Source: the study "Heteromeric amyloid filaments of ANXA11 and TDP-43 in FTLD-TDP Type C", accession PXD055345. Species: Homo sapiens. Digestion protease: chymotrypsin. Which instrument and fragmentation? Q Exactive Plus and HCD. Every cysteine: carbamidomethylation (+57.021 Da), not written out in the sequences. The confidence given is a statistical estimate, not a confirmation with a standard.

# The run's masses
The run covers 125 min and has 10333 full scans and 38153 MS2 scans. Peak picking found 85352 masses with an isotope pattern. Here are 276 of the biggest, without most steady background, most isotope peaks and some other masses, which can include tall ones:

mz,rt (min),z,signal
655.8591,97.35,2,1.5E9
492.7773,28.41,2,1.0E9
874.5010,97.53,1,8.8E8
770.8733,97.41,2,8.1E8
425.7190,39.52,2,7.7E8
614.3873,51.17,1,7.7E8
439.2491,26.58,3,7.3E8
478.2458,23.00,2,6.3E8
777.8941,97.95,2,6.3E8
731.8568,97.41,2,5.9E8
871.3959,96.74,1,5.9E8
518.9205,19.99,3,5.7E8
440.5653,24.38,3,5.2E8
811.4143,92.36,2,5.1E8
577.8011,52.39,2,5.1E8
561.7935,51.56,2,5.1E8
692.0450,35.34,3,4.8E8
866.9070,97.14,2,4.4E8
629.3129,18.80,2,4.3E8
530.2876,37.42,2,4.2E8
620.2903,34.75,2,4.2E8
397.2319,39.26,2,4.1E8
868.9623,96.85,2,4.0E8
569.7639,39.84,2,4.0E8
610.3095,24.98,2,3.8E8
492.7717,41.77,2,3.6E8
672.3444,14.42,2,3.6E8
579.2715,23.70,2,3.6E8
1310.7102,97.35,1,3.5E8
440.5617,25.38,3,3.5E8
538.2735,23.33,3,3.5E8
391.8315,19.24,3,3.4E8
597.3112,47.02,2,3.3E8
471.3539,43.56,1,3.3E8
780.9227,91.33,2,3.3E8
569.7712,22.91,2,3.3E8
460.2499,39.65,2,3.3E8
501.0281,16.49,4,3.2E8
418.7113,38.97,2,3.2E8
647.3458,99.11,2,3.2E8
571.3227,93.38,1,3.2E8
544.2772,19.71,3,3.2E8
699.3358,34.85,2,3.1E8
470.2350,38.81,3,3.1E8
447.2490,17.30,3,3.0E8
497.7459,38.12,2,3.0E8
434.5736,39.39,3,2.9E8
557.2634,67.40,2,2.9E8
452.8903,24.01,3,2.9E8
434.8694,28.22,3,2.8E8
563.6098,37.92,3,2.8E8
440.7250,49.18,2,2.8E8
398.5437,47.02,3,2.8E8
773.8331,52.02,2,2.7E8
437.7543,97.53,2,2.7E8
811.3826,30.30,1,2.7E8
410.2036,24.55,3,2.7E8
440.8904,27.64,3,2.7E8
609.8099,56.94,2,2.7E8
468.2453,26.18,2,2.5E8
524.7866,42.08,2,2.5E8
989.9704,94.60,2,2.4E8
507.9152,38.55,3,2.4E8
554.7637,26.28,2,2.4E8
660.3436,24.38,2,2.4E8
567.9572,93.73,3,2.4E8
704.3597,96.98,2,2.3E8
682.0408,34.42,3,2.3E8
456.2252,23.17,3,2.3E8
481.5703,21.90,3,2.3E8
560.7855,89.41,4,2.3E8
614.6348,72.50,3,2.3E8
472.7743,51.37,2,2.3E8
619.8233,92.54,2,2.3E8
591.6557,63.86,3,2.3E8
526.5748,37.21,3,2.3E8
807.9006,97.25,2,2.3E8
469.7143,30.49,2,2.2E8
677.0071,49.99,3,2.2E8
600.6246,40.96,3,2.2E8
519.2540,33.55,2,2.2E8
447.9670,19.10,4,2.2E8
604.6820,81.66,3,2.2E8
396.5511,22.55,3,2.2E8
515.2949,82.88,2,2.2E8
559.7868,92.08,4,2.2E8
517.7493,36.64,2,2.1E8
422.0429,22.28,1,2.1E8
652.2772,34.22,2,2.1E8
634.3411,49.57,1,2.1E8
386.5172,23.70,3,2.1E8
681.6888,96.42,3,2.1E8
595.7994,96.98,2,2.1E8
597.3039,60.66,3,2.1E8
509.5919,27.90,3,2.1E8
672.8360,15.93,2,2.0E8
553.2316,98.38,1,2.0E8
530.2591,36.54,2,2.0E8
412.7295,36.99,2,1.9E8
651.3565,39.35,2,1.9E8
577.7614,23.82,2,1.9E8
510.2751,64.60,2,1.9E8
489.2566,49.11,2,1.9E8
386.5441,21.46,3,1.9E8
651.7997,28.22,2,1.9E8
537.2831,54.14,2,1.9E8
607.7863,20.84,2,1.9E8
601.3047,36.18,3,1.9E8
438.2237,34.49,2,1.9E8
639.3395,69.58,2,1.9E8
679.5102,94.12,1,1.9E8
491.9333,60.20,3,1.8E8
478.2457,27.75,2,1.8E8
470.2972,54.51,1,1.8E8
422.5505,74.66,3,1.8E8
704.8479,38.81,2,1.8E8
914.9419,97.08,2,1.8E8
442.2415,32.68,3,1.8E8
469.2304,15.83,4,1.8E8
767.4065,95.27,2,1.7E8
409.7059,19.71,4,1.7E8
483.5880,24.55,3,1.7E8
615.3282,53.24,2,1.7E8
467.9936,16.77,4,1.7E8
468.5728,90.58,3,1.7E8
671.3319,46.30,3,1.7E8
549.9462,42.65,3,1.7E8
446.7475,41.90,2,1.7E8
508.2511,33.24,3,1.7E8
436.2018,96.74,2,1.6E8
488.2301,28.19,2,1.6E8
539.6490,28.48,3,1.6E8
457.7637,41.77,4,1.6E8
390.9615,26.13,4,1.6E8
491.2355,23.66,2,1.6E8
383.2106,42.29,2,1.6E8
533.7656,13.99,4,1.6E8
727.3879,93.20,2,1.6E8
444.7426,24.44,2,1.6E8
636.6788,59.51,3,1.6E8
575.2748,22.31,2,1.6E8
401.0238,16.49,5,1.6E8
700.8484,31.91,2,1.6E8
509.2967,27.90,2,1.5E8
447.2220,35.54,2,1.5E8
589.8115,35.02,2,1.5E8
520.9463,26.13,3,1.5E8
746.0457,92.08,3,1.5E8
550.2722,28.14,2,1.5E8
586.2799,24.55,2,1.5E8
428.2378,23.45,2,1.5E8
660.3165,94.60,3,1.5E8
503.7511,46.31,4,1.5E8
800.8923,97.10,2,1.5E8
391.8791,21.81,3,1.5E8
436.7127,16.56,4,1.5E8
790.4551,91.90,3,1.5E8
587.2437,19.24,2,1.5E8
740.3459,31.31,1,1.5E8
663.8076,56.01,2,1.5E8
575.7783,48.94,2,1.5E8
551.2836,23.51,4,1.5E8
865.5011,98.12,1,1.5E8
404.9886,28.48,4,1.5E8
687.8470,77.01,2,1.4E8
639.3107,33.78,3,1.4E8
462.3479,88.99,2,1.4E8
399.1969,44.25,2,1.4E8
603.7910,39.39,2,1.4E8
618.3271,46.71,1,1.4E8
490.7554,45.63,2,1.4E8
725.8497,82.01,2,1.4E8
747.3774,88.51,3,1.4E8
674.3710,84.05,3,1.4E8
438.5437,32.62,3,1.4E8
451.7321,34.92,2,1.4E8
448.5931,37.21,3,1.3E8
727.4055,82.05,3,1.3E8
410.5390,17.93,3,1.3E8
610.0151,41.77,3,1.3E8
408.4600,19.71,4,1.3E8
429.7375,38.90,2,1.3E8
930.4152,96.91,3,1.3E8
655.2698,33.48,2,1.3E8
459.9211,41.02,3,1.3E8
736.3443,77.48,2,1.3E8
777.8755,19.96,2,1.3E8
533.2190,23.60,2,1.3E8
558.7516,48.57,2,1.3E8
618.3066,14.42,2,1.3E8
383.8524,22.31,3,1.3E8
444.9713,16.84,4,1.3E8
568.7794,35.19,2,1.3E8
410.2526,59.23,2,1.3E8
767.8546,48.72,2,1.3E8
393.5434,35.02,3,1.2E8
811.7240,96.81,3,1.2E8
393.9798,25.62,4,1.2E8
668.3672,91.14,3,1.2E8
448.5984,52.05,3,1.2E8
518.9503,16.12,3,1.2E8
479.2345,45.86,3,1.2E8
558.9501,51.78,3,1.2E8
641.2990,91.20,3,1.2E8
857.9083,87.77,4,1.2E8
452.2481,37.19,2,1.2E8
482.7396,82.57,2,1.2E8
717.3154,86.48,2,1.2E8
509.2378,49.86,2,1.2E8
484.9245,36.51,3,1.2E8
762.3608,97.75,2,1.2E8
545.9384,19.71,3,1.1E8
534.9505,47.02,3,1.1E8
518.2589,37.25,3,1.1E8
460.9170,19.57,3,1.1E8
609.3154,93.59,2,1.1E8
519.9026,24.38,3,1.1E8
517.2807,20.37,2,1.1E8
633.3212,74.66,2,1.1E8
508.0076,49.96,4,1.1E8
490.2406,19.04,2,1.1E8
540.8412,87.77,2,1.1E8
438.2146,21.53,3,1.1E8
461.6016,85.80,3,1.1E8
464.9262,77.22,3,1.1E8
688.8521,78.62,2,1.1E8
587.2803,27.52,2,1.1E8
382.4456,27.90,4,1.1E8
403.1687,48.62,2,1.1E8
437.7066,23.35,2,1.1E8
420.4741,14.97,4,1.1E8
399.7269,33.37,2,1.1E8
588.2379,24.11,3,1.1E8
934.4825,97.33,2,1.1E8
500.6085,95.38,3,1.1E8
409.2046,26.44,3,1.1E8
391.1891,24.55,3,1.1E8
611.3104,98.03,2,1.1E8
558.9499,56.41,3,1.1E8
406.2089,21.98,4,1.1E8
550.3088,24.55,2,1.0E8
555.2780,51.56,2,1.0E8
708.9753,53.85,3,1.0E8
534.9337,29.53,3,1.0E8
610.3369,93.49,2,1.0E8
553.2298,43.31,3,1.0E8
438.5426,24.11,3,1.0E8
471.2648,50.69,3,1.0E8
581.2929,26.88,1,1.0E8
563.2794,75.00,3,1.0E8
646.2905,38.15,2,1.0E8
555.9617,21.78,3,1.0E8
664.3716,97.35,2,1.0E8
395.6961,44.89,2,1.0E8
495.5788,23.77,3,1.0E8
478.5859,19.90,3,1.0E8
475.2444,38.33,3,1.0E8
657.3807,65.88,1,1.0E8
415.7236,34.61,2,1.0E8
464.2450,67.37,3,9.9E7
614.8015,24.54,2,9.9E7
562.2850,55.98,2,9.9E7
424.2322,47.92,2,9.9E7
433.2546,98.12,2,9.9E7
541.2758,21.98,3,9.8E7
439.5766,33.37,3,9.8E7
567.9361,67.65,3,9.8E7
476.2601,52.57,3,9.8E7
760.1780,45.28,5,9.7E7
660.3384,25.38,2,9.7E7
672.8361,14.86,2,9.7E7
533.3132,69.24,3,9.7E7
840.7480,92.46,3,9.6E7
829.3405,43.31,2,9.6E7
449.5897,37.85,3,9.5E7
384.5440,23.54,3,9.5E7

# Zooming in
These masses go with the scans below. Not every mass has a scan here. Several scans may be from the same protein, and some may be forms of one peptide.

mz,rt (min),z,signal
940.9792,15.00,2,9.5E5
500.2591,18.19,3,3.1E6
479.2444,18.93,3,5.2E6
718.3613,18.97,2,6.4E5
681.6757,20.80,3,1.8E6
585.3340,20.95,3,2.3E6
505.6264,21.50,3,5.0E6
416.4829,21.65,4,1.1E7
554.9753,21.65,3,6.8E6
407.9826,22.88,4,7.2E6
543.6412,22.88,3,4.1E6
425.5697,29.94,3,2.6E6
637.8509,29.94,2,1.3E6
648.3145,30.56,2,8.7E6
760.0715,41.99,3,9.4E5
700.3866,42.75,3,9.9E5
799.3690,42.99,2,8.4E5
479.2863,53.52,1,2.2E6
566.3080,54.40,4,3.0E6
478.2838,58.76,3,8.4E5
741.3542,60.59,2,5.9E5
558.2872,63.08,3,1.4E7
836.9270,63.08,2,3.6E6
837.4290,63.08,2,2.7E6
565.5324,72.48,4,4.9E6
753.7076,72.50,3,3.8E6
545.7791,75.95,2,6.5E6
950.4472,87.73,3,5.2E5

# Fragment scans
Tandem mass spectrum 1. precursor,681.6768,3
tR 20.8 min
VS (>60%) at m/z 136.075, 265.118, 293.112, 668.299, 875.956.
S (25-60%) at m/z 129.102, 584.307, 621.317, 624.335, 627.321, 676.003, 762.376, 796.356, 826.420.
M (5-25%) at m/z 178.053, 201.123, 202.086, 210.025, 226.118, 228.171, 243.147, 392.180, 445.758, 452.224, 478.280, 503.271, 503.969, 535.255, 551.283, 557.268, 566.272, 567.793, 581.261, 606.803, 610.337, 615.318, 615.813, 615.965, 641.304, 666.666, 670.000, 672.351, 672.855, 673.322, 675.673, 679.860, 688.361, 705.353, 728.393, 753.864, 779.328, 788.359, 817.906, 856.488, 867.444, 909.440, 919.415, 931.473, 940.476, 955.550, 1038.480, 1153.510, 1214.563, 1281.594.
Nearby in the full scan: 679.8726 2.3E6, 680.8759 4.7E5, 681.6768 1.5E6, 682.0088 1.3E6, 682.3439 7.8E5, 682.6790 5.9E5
Rank 1: YEVKNKKDELQSERNY
Certainty: very high
Peak identities: 136.075 = imm. Y, 228.171 = internal VK, 243.147 = internal KN, 265.118 = a2, 293.112 = b2, 392.180 = b3, 445.758 = b7++, 452.224 = y3, 503.271 = b8++, 551.283 = y13+++, 567.793 = b9++, 581.261 = y4, 584.307 = y14+++, 624.335 = b10++, 627.321 = y15+++, 641.304 = y10++, 668.299 = y5, 675.673 = precursor-H2O+++, 676.003 = precursor-NH3+++, 688.361 = b11++, 705.353 = y11++, 753.864 = y12-NH3++, 762.376 = y12++, 779.328 = y6-NH3, 796.356 = y6, 817.906 = y13-NH3++, 826.420 = y13++, 867.444 = y14-NH3++, 875.956 = y14++, 909.440 = y7, 931.473 = b15++, 940.476 = y15++, 1038.480 = y8, 1153.510 = y9, 1281.594 = y10

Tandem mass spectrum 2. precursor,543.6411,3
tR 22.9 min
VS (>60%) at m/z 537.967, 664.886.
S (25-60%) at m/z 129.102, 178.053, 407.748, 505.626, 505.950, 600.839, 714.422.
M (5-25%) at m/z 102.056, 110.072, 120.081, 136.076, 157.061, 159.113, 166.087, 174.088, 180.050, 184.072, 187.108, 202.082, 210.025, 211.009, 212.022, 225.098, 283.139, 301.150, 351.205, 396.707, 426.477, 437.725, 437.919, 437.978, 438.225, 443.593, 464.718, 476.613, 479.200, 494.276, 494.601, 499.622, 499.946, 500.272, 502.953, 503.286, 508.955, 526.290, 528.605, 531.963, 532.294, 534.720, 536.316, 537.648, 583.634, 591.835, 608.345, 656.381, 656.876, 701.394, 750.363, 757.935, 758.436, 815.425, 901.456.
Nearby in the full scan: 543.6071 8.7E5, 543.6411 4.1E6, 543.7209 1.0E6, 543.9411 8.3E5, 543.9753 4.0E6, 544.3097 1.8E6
Rank 1: NSVKEKEERGIARL
Certainty: high
Peak identities: 102.056 = imm. E, 159.113 = internal SV-CO, 174.088 = a2, 184.072 = b2-H2O, 187.108 = internal SV, 202.082 = b2, 283.139 = b3-H2O, 301.150 = b3, 407.748 = y7++, 443.593 = y11+++, 476.613 = y12+++, 505.626 = y13+++, 536.316 = y9++, 537.967 = precursor-NH3+++, 591.835 = y10-H2O++, 600.839 = y10++, 664.886 = y11++, 714.422 = y12++, 757.935 = y13++, 758.436 = y13++ M+1, 815.425 = b7

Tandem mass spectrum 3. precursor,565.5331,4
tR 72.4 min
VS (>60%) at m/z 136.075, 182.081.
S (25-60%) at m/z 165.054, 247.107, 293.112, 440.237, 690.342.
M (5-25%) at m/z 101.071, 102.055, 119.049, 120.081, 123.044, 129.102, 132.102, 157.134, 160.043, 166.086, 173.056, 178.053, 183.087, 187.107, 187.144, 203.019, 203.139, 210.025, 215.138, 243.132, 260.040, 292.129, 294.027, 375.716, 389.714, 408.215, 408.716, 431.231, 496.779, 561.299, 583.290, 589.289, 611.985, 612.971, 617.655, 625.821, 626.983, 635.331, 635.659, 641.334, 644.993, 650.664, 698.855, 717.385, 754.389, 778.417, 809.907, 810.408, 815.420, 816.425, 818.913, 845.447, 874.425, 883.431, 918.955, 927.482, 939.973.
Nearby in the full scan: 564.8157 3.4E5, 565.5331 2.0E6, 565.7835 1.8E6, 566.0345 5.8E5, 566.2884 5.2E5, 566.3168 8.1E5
Rank 1: IEERLHTLEEEKEELAQY
Certainty: very high
Peak identities: 101.071 = imm. Q, 102.055 = imm. E, 136.075 = imm. Y, 182.081 = y1, 183.087 = y1 M+1, 215.138 = a2, 243.132 = b2, 292.129 = y2-H2O, 293.112 = y2-NH3, 389.714 = b6++, 431.231 = b7-H2O++, 440.237 = b7++, 496.779 = b8++, 561.299 = b9++, 589.289 = b14+++, 625.821 = b10++, 626.983 = b15+++, 650.664 = b16+++, 690.342 = b11++, 754.389 = b12++, 778.417 = b6, 809.907 = b13-H2O++, 810.408 = b13-H2O++ M+1, 818.913 = b13++, 874.425 = b14-H2O++, 883.431 = b14++, 939.973 = b15++

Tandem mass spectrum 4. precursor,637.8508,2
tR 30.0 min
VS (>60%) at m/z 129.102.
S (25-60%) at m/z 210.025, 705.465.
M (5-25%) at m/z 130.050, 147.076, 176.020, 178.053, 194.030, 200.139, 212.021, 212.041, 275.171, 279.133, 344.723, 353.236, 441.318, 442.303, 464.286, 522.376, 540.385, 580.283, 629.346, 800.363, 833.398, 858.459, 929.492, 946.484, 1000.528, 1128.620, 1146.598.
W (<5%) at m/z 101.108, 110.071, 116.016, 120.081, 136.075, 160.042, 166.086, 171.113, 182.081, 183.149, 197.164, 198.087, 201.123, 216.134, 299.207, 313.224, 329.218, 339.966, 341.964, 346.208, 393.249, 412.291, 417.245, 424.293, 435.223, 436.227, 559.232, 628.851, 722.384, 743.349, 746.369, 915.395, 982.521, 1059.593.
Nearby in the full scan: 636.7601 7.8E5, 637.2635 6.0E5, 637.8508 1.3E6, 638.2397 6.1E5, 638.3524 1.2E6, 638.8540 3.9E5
Rank 1: KSLLSAEEAAKQ
Certainty: very high
Peak identities: 101.108 = a1, 130.050 = y1-NH3, 147.076 = y1, 216.134 = b2, 275.171 = y2, 329.218 = b3, 346.208 = y3, 417.245 = y4, 424.293 = b4-H2O, 442.303 = b4, 628.851 = precursor-H2O++, 746.369 = y7, 833.398 = y8, 858.459 = b8, 929.492 = b9, 946.484 = y9, 982.521 = b10-H2O, 1000.528 = b10, 1128.620 = b11, 1146.598 = y11

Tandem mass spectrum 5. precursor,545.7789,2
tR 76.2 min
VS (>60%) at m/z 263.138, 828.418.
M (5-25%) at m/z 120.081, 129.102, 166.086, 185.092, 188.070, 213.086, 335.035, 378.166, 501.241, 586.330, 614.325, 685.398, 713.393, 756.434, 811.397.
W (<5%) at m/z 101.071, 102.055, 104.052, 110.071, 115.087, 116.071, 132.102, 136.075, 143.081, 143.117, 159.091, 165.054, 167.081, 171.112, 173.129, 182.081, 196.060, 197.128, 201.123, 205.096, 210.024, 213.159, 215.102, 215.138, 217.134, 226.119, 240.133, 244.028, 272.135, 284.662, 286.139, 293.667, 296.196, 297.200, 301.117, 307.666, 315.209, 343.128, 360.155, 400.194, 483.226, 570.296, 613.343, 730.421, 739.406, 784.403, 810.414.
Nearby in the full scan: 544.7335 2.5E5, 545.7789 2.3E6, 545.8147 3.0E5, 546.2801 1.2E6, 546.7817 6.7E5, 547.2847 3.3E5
Rank 1: RDQTIVDPF
Certainty: very high
Peak identities: 101.071 = imm. Q, 120.081 = imm. F, 166.086 = y1, 185.092 = internal DP-CO, 197.128 = internal TI-H2O, 213.086 = internal DP, 213.159 = internal IV, 215.102 = internal VD, 215.138 = internal TI, 263.138 = y2, 272.135 = b2, 307.666 = b5++, 360.155 = y3-H2O, 378.166 = y3, 400.194 = b3, 483.226 = b4-H2O, 501.241 = b4, 586.330 = a5, 614.325 = b5, 685.398 = a6, 713.393 = b6, 810.414 = b7-H2O, 811.397 = b7-NH3, 828.418 = b7

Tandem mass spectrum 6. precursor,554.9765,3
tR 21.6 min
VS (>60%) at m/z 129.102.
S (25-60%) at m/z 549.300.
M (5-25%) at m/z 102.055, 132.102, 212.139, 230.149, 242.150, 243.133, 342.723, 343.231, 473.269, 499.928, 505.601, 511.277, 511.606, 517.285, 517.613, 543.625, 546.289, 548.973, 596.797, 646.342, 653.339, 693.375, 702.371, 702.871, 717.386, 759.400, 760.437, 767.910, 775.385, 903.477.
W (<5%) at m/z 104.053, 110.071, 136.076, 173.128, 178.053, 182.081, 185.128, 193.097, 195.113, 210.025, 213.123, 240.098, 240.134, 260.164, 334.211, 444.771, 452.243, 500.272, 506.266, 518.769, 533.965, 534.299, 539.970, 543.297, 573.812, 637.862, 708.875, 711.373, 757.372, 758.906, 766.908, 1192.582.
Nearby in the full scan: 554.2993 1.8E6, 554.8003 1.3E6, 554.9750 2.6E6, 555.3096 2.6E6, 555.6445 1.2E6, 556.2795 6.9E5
Rank 1: KTKISAMKEEKEQL
Certainty: very high
Peak identities: 102.055 = imm. E, 104.053 = imm. M, 132.102 = y1, 212.139 = b2-H2O, 213.123 = b2-NH3, 230.149 = b2, 242.150 = y2-H2O, 243.133 = y2-NH3, 260.164 = y2, 343.231 = internal TKI, 444.771 = b8++, 452.243 = y7++, 500.272 = y4-NH3, 548.973 = precursor-H2O+++, 549.300 = precursor-NH3+++, 573.812 = b10++, 596.797 = y10++, 637.862 = b11++, 646.342 = y5, 653.339 = y11++, 693.375 = b12-H2O++, 708.875 = y12-NH3++, 717.386 = y12++, 757.372 = y6-H2O, 758.906 = y13-H2O++, 759.400 = y13-NH3++, 760.437 = b7, 767.910 = y13++, 775.385 = y6, 903.477 = y7, 1192.582 = y10

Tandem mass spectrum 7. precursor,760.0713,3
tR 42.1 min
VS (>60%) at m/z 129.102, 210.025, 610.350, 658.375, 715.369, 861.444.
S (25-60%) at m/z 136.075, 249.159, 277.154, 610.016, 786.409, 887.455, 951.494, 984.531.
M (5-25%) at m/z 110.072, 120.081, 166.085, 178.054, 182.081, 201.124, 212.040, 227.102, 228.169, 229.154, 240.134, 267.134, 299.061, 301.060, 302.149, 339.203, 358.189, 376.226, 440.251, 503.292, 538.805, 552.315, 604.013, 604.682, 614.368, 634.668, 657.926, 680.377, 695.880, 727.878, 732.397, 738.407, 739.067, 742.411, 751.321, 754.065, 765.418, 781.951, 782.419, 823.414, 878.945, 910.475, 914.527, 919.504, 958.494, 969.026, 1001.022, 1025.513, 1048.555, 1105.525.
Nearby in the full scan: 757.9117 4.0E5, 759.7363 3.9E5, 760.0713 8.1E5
Rank 1: YIVKQGKINQM[Oxidation]ATAPDSQRL at M+1
Certainty: high
Peak identities: 136.075 = imm. Y, 249.159 = a2, 277.154 = b2, 358.189 = y6++, 376.226 = b3, 503.292 = y4, 614.368 = b5-H2O, 634.668 = y17+++, 695.880 = b12++, 715.369 = y6, 738.407 = precursor-CH4SO+++, 754.065 = precursor-NH3+++, 786.409 = y7, 823.414 = y15++, 878.945 = b16-H2O++, 887.455 = y8, 951.494 = y17++, 958.494 = y9, 969.026 = y18-CH4SO++, 1001.022 = y18++, 1048.555 = y19-H2O++, 1105.525 = y10

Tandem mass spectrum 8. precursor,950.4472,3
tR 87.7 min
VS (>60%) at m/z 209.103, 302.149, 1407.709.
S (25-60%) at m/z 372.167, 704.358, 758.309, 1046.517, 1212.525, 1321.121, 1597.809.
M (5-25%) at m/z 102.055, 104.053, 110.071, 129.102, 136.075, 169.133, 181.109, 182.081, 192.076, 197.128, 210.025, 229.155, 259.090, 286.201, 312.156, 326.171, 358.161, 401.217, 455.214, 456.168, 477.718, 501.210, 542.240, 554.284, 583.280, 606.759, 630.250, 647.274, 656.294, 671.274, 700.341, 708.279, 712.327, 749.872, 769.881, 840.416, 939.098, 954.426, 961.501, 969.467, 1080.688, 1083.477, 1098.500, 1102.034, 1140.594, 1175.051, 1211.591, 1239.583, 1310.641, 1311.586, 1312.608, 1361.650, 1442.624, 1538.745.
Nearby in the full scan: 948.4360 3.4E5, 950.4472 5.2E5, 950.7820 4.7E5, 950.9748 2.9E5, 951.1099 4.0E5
Rank 1: AHYEEQPVEEVMPVLEEKERSASY
Certainty: very high
Peak identities: 102.055 = imm. E, 104.053 = imm. M, 110.071 = imm. H, 136.075 = imm. Y, 169.133 = internal PV-CO, 181.109 = a2, 182.081 = y1, 197.128 = internal PV, 209.103 = b2, 259.090 = internal EE, 326.171 = internal PVE, 358.161 = internal VEE, 372.167 = b3, 455.214 = internal PVEE, 477.718 = b8++, 501.210 = b4, 542.240 = b9++, 554.284 = internal PVEEV, 583.280 = y5, 606.759 = b10++, 630.250 = b5, 656.294 = b11++, 704.358 = y12++, 712.327 = y6, 758.309 = b6, 769.881 = y13++, 840.416 = y7, 954.426 = b8, 969.467 = y8, 1046.517 = y18++, 1083.477 = b9, 1098.500 = y9, 1102.034 = y19-NH3++, 1175.051 = y20++, 1211.591 = y10, 1212.525 = b10, 1239.583 = y21++, 1310.641 = y11, 1311.586 = b11, 1312.608 = y22-NH3++, 1321.121 = y22++, 1407.709 = y12, 1442.624 = b12, 1538.745 = y13

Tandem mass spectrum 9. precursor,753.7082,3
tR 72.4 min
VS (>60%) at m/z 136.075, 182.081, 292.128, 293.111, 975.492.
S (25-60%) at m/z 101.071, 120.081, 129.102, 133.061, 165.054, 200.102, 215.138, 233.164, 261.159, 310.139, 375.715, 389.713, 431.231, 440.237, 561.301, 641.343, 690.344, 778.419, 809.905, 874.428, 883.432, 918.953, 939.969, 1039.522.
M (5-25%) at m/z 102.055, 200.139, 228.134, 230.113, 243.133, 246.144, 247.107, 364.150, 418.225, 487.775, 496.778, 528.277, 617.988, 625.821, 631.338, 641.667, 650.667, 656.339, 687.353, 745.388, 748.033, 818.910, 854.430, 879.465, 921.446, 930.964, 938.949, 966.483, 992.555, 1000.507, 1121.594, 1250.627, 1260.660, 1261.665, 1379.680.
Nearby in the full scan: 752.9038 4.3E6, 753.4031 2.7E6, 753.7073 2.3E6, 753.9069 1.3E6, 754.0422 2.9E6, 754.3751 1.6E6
The same neutral mass as scan 3, in a different charge state and at about the same time. The peaks in common include scan 3's b8++, b9++, b10++, b11++, b13++, b14++, b15++ and y1.
Rank 1: IEERLHTLEEEKEELAQY
Certainty: very high
Peak identities: 101.071 = imm. Q, 102.055 = imm. E, 136.075 = imm. Y, 182.081 = y1, 200.102 = internal AQ, 215.138 = a2, 243.133 = b2, 292.128 = y2-H2O, 293.111 = y2-NH3, 310.139 = y2, 364.150 = y3-NH3, 389.713 = b6++, 431.231 = b7-H2O++, 440.237 = b7++, 487.775 = b8-H2O++, 496.778 = b8++, 528.277 = b4, 561.301 = b9++, 625.821 = b10++, 690.344 = b11++, 745.388 = b12-H2O++, 748.033 = precursor-NH3+++, 778.419 = b6, 809.905 = b13-H2O++, 818.910 = b13++, 874.428 = b14-H2O++, 879.465 = b7, 883.432 = b14++, 930.964 = b15-H2O++, 939.969 = b15++, 966.483 = b16-H2O++, 975.492 = b16++, 992.555 = b8, 1039.522 = b17++, 1121.594 = b9, 1250.627 = b10, 1379.680 = b11

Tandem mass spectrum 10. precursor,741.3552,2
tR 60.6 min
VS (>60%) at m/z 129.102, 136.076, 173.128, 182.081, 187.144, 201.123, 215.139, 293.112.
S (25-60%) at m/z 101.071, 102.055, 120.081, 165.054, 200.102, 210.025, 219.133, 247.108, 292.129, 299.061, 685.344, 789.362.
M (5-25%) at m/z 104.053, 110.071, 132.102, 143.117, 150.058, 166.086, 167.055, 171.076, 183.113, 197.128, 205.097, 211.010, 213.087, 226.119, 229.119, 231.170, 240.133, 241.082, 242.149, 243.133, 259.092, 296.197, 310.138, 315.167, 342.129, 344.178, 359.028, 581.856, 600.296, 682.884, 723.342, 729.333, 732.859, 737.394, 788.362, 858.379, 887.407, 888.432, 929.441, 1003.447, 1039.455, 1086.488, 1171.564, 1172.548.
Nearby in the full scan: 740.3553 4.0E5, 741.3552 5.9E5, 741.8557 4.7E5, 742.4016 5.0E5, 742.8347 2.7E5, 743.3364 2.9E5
Rank 1: TLEEEKEELAQY
Certainty: low
Could also be: VTLEEGKGDLEEY (very low)
More than one sequence is compatible with the scan.
Peak identities, assuming the first: 101.071 = imm. Q, 102.055 = imm. E, 136.076 = imm. Y, 182.081 = y1, 187.144 = a2, 197.128 = b2-H2O, 215.139 = b2, 292.129 = y2-H2O, 293.112 = y2-NH3, 310.138 = y2, 344.178 = b3, 1172.548 = b10

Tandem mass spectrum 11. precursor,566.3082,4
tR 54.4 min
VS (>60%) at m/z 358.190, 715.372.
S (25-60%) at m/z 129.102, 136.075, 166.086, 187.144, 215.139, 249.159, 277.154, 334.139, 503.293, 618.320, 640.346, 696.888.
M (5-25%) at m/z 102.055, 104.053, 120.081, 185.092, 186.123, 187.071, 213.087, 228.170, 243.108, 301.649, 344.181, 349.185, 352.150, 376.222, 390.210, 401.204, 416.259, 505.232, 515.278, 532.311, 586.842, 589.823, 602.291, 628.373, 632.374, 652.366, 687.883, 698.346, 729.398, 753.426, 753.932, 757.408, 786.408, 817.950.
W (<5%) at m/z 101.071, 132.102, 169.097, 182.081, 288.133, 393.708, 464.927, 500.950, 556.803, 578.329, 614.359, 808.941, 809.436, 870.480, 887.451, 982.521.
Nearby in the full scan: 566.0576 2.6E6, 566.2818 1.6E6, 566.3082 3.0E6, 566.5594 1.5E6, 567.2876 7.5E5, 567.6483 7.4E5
Rank 1: YIVKQGKINQMATAPDSQRL at M+1
Certainty: very high
Peak identities: 101.071 = imm. Q, 104.053 = imm. M, 132.102 = y1, 136.075 = imm. Y, 169.097 = internal AP, 185.092 = internal PD-CO, 186.123 = internal GK, 213.087 = internal PD, 228.170 = internal VK, 243.108 = internal NQ, 249.159 = a2, 277.154 = b2, 349.185 = y6-H2O++, 358.190 = y6++, 376.222 = b3, 393.708 = y7++, 416.259 = y3, 503.293 = y4, 578.329 = b10-NH3++, 586.842 = b10++, 614.359 = b5-H2O, 618.320 = y5, 632.374 = b5, 652.366 = b11++, 687.883 = b12++, 698.346 = y6-NH3, 715.372 = y6, 729.398 = b13-H2O++, 786.408 = y7, 887.451 = y8

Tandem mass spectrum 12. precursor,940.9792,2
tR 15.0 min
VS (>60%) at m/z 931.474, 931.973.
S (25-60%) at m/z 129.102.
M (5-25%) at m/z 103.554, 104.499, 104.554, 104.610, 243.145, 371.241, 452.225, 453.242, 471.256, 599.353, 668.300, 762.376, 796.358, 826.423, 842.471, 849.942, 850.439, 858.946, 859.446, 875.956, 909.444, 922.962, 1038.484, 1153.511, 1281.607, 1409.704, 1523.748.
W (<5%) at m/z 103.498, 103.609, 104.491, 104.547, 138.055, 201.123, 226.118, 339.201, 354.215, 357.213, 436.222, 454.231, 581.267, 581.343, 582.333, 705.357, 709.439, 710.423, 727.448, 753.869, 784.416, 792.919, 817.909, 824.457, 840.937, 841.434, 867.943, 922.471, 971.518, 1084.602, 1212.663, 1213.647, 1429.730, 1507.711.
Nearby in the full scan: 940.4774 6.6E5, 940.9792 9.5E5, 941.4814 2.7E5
Rank 1: EVKNKKDELQSERNY at M+1
Certainty: very high
Peak identities: 201.123 = a2, 243.145 = internal KN, 339.201 = b3-H2O, 357.213 = b3, 371.241 = internal KNK, 452.225 = y3, 453.242 = b4-H2O, 454.231 = b4-NH3, 471.256 = b4, 581.267 = y4, 581.343 = b5-H2O, 599.353 = b5, 668.300 = y5, 705.357 = y11++, 709.439 = b6-H2O, 710.423 = b6-NH3, 727.448 = b6, 753.869 = y12-NH3++, 762.376 = y12++, 784.416 = b13-NH3++, 792.919 = b13++, 796.358 = y6, 817.909 = y13-NH3++, 824.457 = b7-H2O, 826.423 = y13++, 840.937 = b14-H2O++, 841.434 = b14-NH3++, 842.471 = b7, 849.942 = b14++, 850.439 = b14++ M+1, 875.956 = y14++, 909.444 = y7, 931.474 = precursor-H2O++, 931.973 = precursor-NH3++, 971.518 = b8, 1038.484 = y8, 1084.602 = b9, 1153.511 = y9, 1212.663 = b10, 1281.607 = y10, 1409.704 = y11, 1523.748 = y12

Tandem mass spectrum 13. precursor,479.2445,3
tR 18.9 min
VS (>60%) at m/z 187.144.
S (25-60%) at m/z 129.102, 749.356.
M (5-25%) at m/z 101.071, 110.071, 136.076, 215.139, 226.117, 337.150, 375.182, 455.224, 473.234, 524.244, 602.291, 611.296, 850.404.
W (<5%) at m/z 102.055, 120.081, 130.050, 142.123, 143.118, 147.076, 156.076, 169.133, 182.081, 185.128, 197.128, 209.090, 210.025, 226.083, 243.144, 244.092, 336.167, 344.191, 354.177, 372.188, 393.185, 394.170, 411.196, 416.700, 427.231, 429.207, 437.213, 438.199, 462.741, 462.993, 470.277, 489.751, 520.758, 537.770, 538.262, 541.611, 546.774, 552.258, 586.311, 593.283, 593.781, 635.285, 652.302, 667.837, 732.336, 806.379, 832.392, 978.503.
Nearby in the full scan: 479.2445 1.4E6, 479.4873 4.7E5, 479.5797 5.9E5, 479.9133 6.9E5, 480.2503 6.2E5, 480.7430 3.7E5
Rank 1: TIENKTPQGREY
Certainty: very high
Peak identities: 101.071 = imm. Q, 102.055 = imm. E, 136.076 = imm. Y, 182.081 = y1, 187.144 = a2, 197.128 = b2-H2O, 215.139 = b2, 226.083 = internal EN-H2O, 226.117 = internal PQ, 243.144 = internal NK, 244.092 = internal EN, 344.191 = internal NKT, 354.177 = internal ENK-H2O, 372.188 = internal ENK, 375.182 = y6++, 416.700 = y7-H2O++, 473.234 = precursor-H2O+++, 489.751 = y8++, 524.244 = y4, 537.770 = y9-H2O++, 538.262 = y9-NH3++, 546.774 = y9++, 602.291 = y10-H2O++, 611.296 = y10++, 652.302 = y5, 667.837 = y11++, 732.336 = y6-NH3, 749.356 = y6, 832.392 = y7-H2O, 850.404 = y7, 978.503 = y8

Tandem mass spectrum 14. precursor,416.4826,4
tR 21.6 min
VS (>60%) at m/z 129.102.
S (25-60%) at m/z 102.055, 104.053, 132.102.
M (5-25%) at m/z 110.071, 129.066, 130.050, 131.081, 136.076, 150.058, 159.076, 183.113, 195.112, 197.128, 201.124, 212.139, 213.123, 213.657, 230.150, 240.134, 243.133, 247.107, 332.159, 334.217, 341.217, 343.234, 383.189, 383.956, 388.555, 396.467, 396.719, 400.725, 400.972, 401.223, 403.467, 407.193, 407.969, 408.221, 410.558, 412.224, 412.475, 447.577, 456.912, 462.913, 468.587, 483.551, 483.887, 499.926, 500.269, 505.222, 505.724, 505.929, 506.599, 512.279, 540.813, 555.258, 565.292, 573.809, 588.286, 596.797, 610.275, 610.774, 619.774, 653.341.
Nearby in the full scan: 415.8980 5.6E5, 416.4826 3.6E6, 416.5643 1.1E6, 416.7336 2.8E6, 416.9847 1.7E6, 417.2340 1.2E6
Same neutral mass as scan 6, at another charge and at about the same time. Shared peaks include scan 6's b2, b10++, y1, y10++ and y11++.
Rank 1: KTKISAMKEEKEQL
Certainty: very high
Peak identities: 102.055 = imm. E, 104.053 = imm. M, 132.102 = y1, 212.139 = b2-H2O, 213.123 = b2-NH3, 230.150 = b2, 243.133 = y2-NH3, 341.217 = b3-NH3, 343.234 = internal TKI, 412.224 = precursor-NH3++++, 412.475 = precursor-NH3++++ M+1, 468.587 = b12+++, 500.269 = y4-NH3, 512.279 = y13+++, 565.292 = b10-NH3++, 573.809 = b10++, 588.286 = y10-NH3++, 596.797 = y10++, 653.341 = y11++

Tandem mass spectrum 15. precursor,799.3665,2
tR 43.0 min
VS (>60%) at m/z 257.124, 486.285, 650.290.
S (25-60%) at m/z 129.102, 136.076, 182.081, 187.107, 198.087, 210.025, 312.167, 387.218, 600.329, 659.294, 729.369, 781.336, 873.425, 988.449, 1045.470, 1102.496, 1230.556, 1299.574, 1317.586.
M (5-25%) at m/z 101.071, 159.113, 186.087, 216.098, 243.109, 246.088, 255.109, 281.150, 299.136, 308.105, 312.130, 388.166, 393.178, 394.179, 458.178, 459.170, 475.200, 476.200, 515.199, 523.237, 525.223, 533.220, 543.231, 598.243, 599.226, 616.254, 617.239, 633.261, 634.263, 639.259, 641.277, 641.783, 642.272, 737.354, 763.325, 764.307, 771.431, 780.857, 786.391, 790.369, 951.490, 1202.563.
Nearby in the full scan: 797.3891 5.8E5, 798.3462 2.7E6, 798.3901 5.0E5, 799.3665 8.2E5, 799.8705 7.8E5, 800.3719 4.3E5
Rank 1: RMVVNEGSDGGQSVY
Certainty: very high
Peak identities: 101.071 = imm. Q, 136.076 = imm. Y, 159.113 = internal SV-CO, 182.081 = y1, 186.087 = internal GQ, 187.107 = internal SV, 198.087 = internal QS-H2O, 216.098 = internal QS, 243.109 = internal GGQ, 281.150 = y2, 387.218 = b3, 486.285 = b4, 523.237 = b10++, 543.231 = b11-NH3++, 600.329 = b5, 650.290 = b13-H2O++, 659.294 = b13++, 729.369 = b6, 786.391 = b7, 790.369 = precursor-H2O++, 873.425 = b8, 988.449 = b9, 1045.470 = b10, 1102.496 = b11, 1202.563 = a12, 1230.556 = b12, 1299.574 = b13-H2O, 1317.586 = b13

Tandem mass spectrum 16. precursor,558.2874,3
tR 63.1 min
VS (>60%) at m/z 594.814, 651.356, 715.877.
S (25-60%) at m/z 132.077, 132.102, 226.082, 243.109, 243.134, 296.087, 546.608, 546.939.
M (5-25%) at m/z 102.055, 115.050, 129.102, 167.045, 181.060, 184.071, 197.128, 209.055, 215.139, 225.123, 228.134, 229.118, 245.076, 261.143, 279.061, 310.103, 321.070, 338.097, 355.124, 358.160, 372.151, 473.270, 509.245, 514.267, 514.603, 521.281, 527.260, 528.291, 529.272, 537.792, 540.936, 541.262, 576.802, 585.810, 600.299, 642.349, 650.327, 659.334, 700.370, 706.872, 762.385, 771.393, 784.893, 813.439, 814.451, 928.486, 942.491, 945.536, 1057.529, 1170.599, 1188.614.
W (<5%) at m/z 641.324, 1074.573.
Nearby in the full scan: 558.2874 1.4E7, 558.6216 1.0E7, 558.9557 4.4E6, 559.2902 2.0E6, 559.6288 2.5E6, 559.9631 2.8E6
Rank 1: NQELNETRAKLDEL
Certainty: very high
Peak identities: 102.055 = imm. E, 132.102 = y1, 226.082 = b2-NH3, 228.134 = internal LN, 229.118 = internal LD, 243.109 = b2, 243.134 = y2-H2O, 245.076 = internal DE, 261.143 = y2, 355.124 = b3-NH3, 358.160 = y3-H2O, 372.151 = b3, 473.270 = y8++, 537.792 = y9++, 585.810 = y10-H2O++, 594.814 = y10++, 642.349 = y11-H2O++, 651.356 = y11++, 715.877 = y12++, 945.536 = y8, 1074.573 = y9, 1188.614 = y10

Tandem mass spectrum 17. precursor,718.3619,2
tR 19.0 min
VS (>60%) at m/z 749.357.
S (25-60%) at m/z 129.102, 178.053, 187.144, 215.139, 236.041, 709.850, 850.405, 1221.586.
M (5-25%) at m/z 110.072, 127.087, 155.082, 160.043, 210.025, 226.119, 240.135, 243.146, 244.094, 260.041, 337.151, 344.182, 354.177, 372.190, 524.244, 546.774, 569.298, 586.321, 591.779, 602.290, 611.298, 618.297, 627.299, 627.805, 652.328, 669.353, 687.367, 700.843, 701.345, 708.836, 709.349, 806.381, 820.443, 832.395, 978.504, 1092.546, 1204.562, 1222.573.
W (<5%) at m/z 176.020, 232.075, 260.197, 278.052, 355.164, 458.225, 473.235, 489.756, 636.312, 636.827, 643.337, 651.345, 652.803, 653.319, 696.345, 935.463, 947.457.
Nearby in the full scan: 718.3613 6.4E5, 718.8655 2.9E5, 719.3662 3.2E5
The same neutral mass as scan 13, at another charge and at about the same time. Recurring here: that scan's b2, y4, y6, y7, y8, y8++, y9++ and y10++.
Rank 1: TIENKTPQGREY
Certainty: very high
Peak identities: 187.144 = a2, 215.139 = b2, 226.119 = internal PQ, 243.146 = internal NK, 244.094 = internal EN, 344.182 = b3, 354.177 = internal ENK-H2O, 372.190 = internal ENK, 458.225 = b4, 473.235 = internal ENKT, 489.756 = y8++, 524.244 = y4, 546.774 = y9++, 569.298 = b5-NH3, 586.321 = b5, 602.290 = y10-H2O++, 611.298 = y10++, 669.353 = b6-H2O, 687.367 = b6, 709.850 = precursor-NH3++, 749.357 = y6, 832.395 = y7-H2O, 850.405 = y7, 978.504 = y8, 1092.546 = y9, 1204.562 = y10-NH3, 1221.586 = y10

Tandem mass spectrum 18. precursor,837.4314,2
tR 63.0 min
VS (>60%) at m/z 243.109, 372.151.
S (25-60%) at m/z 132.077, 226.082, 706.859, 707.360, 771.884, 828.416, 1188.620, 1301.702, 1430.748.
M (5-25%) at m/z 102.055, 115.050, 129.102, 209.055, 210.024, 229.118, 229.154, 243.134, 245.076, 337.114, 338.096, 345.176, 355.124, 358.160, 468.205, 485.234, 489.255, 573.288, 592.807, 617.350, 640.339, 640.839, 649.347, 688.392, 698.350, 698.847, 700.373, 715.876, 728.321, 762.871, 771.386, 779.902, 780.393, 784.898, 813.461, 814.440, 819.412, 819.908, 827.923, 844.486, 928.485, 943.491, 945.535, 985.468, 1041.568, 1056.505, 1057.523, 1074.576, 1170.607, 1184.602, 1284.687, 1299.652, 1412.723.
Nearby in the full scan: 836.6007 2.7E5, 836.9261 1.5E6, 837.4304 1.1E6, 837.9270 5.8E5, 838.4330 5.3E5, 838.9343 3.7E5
Rank 1: NQELNETRAKLDEL at M+1
Certainty: very high
Peak identities: 102.055 = imm. E, 226.082 = b2-NH3, 229.118 = internal LD, 243.109 = b2, 243.134 = y2-H2O, 245.076 = internal DE, 355.124 = b3-NH3, 358.160 = y3-H2O, 372.151 = b3, 468.205 = b4-NH3, 485.234 = b4, 489.255 = y4, 592.807 = b10++, 617.350 = y5, 640.339 = b11-H2O++, 640.839 = b11-NH3++, 649.347 = b11++, 688.392 = y6, 698.350 = b12-NH3++, 698.847 = b12-NH3++ M+1, 706.859 = b12++, 707.360 = y12-NH3++, 715.876 = y12++, 728.321 = b6, 762.871 = b13-NH3++, 771.386 = b13++, 771.884 = b13++ M+1, 779.902 = y13++, 827.923 = precursor-H2O++, 828.416 = precursor-NH3++, 844.486 = y7, 945.535 = y8, 985.468 = b8, 1056.505 = b9, 1074.576 = y9, 1170.607 = y10-H2O, 1184.602 = b10, 1188.620 = y10, 1284.687 = y11-NH3, 1301.702 = y11, 1412.723 = b12, 1430.748 = y12

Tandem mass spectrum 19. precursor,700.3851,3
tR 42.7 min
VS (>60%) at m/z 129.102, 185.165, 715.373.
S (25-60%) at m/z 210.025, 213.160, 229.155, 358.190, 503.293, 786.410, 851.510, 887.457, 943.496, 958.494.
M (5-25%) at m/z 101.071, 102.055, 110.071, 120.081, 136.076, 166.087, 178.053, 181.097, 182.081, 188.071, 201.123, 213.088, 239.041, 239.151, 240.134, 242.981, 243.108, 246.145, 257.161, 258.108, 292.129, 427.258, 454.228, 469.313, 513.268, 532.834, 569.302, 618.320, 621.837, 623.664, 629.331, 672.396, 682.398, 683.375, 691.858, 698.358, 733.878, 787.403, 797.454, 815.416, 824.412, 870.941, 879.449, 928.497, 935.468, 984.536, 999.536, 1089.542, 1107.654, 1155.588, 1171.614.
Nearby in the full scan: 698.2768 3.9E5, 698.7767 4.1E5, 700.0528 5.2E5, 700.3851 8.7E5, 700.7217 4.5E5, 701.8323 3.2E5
Rank 1: IVKQGKINQMATAPDSQRL at M+1
Certainty: very high
Peak identities: 101.071 = imm. Q, 185.165 = a2, 213.088 = internal PD, 213.160 = b2, 243.108 = internal NQ, 257.161 = internal KQ, 358.190 = y6++, 469.313 = b4, 503.293 = y4, 618.320 = y5, 629.331 = y17+++, 715.373 = y6, 786.410 = y7, 815.416 = y15++, 870.941 = y16-NH3++, 879.449 = y16++, 887.457 = y8, 943.496 = y17++, 958.494 = y9, 1089.542 = y10

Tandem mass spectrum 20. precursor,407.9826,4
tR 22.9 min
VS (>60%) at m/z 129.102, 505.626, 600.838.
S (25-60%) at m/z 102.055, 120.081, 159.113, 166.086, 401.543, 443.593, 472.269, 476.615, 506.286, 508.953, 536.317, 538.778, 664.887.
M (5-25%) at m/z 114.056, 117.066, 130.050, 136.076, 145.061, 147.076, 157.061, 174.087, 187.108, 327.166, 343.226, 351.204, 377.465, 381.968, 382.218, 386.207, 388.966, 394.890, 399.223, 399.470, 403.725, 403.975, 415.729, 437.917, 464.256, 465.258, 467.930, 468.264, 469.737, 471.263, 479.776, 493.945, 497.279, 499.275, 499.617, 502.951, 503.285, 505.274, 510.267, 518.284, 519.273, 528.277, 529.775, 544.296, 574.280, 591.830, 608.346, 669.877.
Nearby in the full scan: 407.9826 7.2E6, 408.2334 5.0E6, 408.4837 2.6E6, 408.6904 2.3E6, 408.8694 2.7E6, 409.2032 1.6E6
The same neutral mass as scan 2, in a different charge state and at about the same time. Shared peaks include scan 2's y9++, y10++, y11++, y11+++, y12+++ and y13+++.
Rank 1: NSVKEKEERGIARL
Certainty: very high
Peak identities: 102.055 = imm. E, 174.087 = a2, 343.226 = y6++, 403.725 = precursor-NH3++++, 403.975 = precursor-NH3++++ M+1, 443.593 = y11+++, 472.269 = y8++, 476.615 = y12+++, 505.626 = y13+++, 536.317 = y9++, 591.830 = y10-H2O++, 600.838 = y10++, 664.887 = y11++

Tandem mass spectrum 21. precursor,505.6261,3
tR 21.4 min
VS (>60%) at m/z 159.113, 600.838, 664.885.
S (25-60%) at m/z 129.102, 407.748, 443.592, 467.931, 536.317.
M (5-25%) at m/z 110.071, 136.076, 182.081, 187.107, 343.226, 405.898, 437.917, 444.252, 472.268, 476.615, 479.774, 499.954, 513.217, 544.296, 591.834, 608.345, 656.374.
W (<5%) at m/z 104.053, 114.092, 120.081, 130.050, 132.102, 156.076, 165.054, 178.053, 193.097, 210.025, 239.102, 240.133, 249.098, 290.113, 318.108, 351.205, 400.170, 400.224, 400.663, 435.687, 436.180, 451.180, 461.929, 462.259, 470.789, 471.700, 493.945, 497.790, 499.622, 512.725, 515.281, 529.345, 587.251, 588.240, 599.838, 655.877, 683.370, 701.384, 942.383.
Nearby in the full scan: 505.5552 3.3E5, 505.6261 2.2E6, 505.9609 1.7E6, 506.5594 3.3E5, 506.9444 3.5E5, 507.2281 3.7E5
Against scan 20, this peptide measures about 114.04 Da lighter. Shared peaks include that scan's y6++, y8++, y9++, y10++, y11++, y11+++ and y12+++.
Rank 1: SVKEKEERGIARL
Certainty: very high
Peak identities: 114.092 = y1-H2O, 132.102 = y1, 159.113 = a2, 187.107 = b2, 343.226 = y6++, 407.748 = y7++, 443.592 = y11+++, 472.268 = y8++, 476.615 = y12+++, 499.622 = precursor-H2O+++, 499.954 = precursor-NH3+++, 515.281 = internal KEKE, 529.345 = y5, 536.317 = y9++, 591.834 = y10-H2O++, 600.838 = y10++, 655.877 = y11-H2O++, 656.374 = y11-NH3++, 664.885 = y11++, 683.370 = b6-H2O, 701.384 = b6

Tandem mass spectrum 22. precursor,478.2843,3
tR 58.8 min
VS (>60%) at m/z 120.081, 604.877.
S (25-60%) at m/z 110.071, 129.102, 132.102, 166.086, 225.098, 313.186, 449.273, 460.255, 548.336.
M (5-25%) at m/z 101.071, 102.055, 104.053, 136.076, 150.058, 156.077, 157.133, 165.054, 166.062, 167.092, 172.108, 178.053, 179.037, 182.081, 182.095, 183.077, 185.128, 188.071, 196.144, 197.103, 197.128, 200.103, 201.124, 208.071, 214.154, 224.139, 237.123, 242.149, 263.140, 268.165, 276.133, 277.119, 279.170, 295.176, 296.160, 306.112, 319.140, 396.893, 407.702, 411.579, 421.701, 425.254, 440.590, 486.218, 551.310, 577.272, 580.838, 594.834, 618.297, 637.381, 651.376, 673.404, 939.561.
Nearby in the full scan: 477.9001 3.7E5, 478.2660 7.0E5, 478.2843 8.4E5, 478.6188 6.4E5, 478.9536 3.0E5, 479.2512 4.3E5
Rank 1: SHLRPEQRLALL
Certainty: very high
Peak identities: 101.071 = imm. Q, 102.055 = imm. E, 110.071 = imm. H, 132.102 = y1, 197.103 = a2, 225.098 = b2, 449.273 = y11+++, 548.336 = y9++, 594.834 = b10++, 604.877 = y10++, 651.376 = b11++, 673.404 = y11++, 939.561 = y8

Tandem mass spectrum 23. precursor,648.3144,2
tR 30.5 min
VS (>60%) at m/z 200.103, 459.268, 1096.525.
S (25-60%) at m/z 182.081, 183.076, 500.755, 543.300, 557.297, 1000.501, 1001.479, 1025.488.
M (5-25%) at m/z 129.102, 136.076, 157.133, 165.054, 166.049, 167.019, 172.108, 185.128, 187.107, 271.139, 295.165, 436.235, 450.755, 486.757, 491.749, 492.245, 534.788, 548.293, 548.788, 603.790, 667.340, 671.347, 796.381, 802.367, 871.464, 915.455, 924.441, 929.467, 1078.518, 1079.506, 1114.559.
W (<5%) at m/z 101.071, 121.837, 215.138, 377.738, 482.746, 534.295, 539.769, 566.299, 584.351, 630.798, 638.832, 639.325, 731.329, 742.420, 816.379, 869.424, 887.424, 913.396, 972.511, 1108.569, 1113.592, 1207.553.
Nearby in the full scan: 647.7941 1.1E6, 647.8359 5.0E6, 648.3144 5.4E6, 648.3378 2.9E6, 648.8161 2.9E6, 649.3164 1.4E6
Rank 1: AQATQERTDLY
Certainty: very high
Peak identities: 101.071 = imm. Q, 136.076 = imm. Y, 172.108 = a2, 182.081 = y1, 183.076 = b2-NH3, 200.103 = b2, 271.139 = b3, 295.165 = y2, 603.790 = y10-H2O++, 667.340 = y5, 796.381 = y6, 924.441 = y7, 1025.488 = y8, 1078.518 = y9-H2O, 1079.506 = y9-NH3, 1096.525 = y9, 1207.553 = y10-NH3

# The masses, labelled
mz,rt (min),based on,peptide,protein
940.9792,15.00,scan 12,EVKNKKDELQSERNY at M+1,SMC3
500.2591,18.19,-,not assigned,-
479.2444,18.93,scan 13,TIENKTPQGREY,SND1
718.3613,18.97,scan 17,TIENKTPQGREY,SND1
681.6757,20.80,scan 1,YEVKNKKDELQSERNY,SMC3
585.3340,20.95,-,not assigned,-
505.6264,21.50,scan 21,SVKEKEERGIARL,SMC3
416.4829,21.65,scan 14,KTKISAMKEEKEQL,SMC3
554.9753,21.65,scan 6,KTKISAMKEEKEQL,SMC3
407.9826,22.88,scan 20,NSVKEKEERGIARL,SMC3
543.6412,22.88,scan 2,NSVKEKEERGIARL,SMC3
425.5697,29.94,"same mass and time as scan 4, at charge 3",KSLLSAEEAAKQ,SND1
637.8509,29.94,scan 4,KSLLSAEEAAKQ,SND1
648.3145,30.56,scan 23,AQATQERTDLY,SMC3
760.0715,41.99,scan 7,YIVKQGKINQM[Oxidation]ATAPDSQRL at M+1,SMC3
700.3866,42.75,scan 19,IVKQGKINQMATAPDSQRL at M+1,SMC3
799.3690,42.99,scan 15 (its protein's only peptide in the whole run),RMVVNEGSDGGQSVY,HINT1 (rests on one peptide)
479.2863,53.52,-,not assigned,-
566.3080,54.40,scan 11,YIVKQGKINQMATAPDSQRL at M+1,SMC3
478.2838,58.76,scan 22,SHLRPEQRLALL,SMC3
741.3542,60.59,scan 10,TLEEEKEELAQY (only a guess),"SMC3, if the peptide is right"
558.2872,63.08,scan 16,NQELNETRAKLDEL,SMC3
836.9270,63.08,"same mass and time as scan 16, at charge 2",NQELNETRAKLDEL,SMC3
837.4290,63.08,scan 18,NQELNETRAKLDEL at M+1,SMC3
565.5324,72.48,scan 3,IEERLHTLEEEKEELAQY,SMC3
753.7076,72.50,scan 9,IEERLHTLEEEKEELAQY,SMC3
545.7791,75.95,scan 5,RDQTIVDPF,SMC3
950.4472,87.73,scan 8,AHYEEQPVEEVMPVLEEKERSASY,SND1

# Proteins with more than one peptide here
- Scans 1, 2, 3, 5, 6, 7, 9, 11, 12, 14, 16, 18, 19, 20, 21, 22 and 23: 12 peptides of Structural maintenance of chromosomes protein 3 (SMC3, Q9UQE7). These scans cover residues 15-23, 54-65, 137-156, 196-213, 229-242, 278-291, 352-376 and 456-471 of its 1217 residues. Scan 10 may belong here too.
- Scans 4, 8, 13 and 17: 3 peptides of Staphylococcal nuclease domain-containing protein 1 (SND1, Q7KZF4). These scans cover residues 98-109, 641-652 and 659-682 of its 910 residues.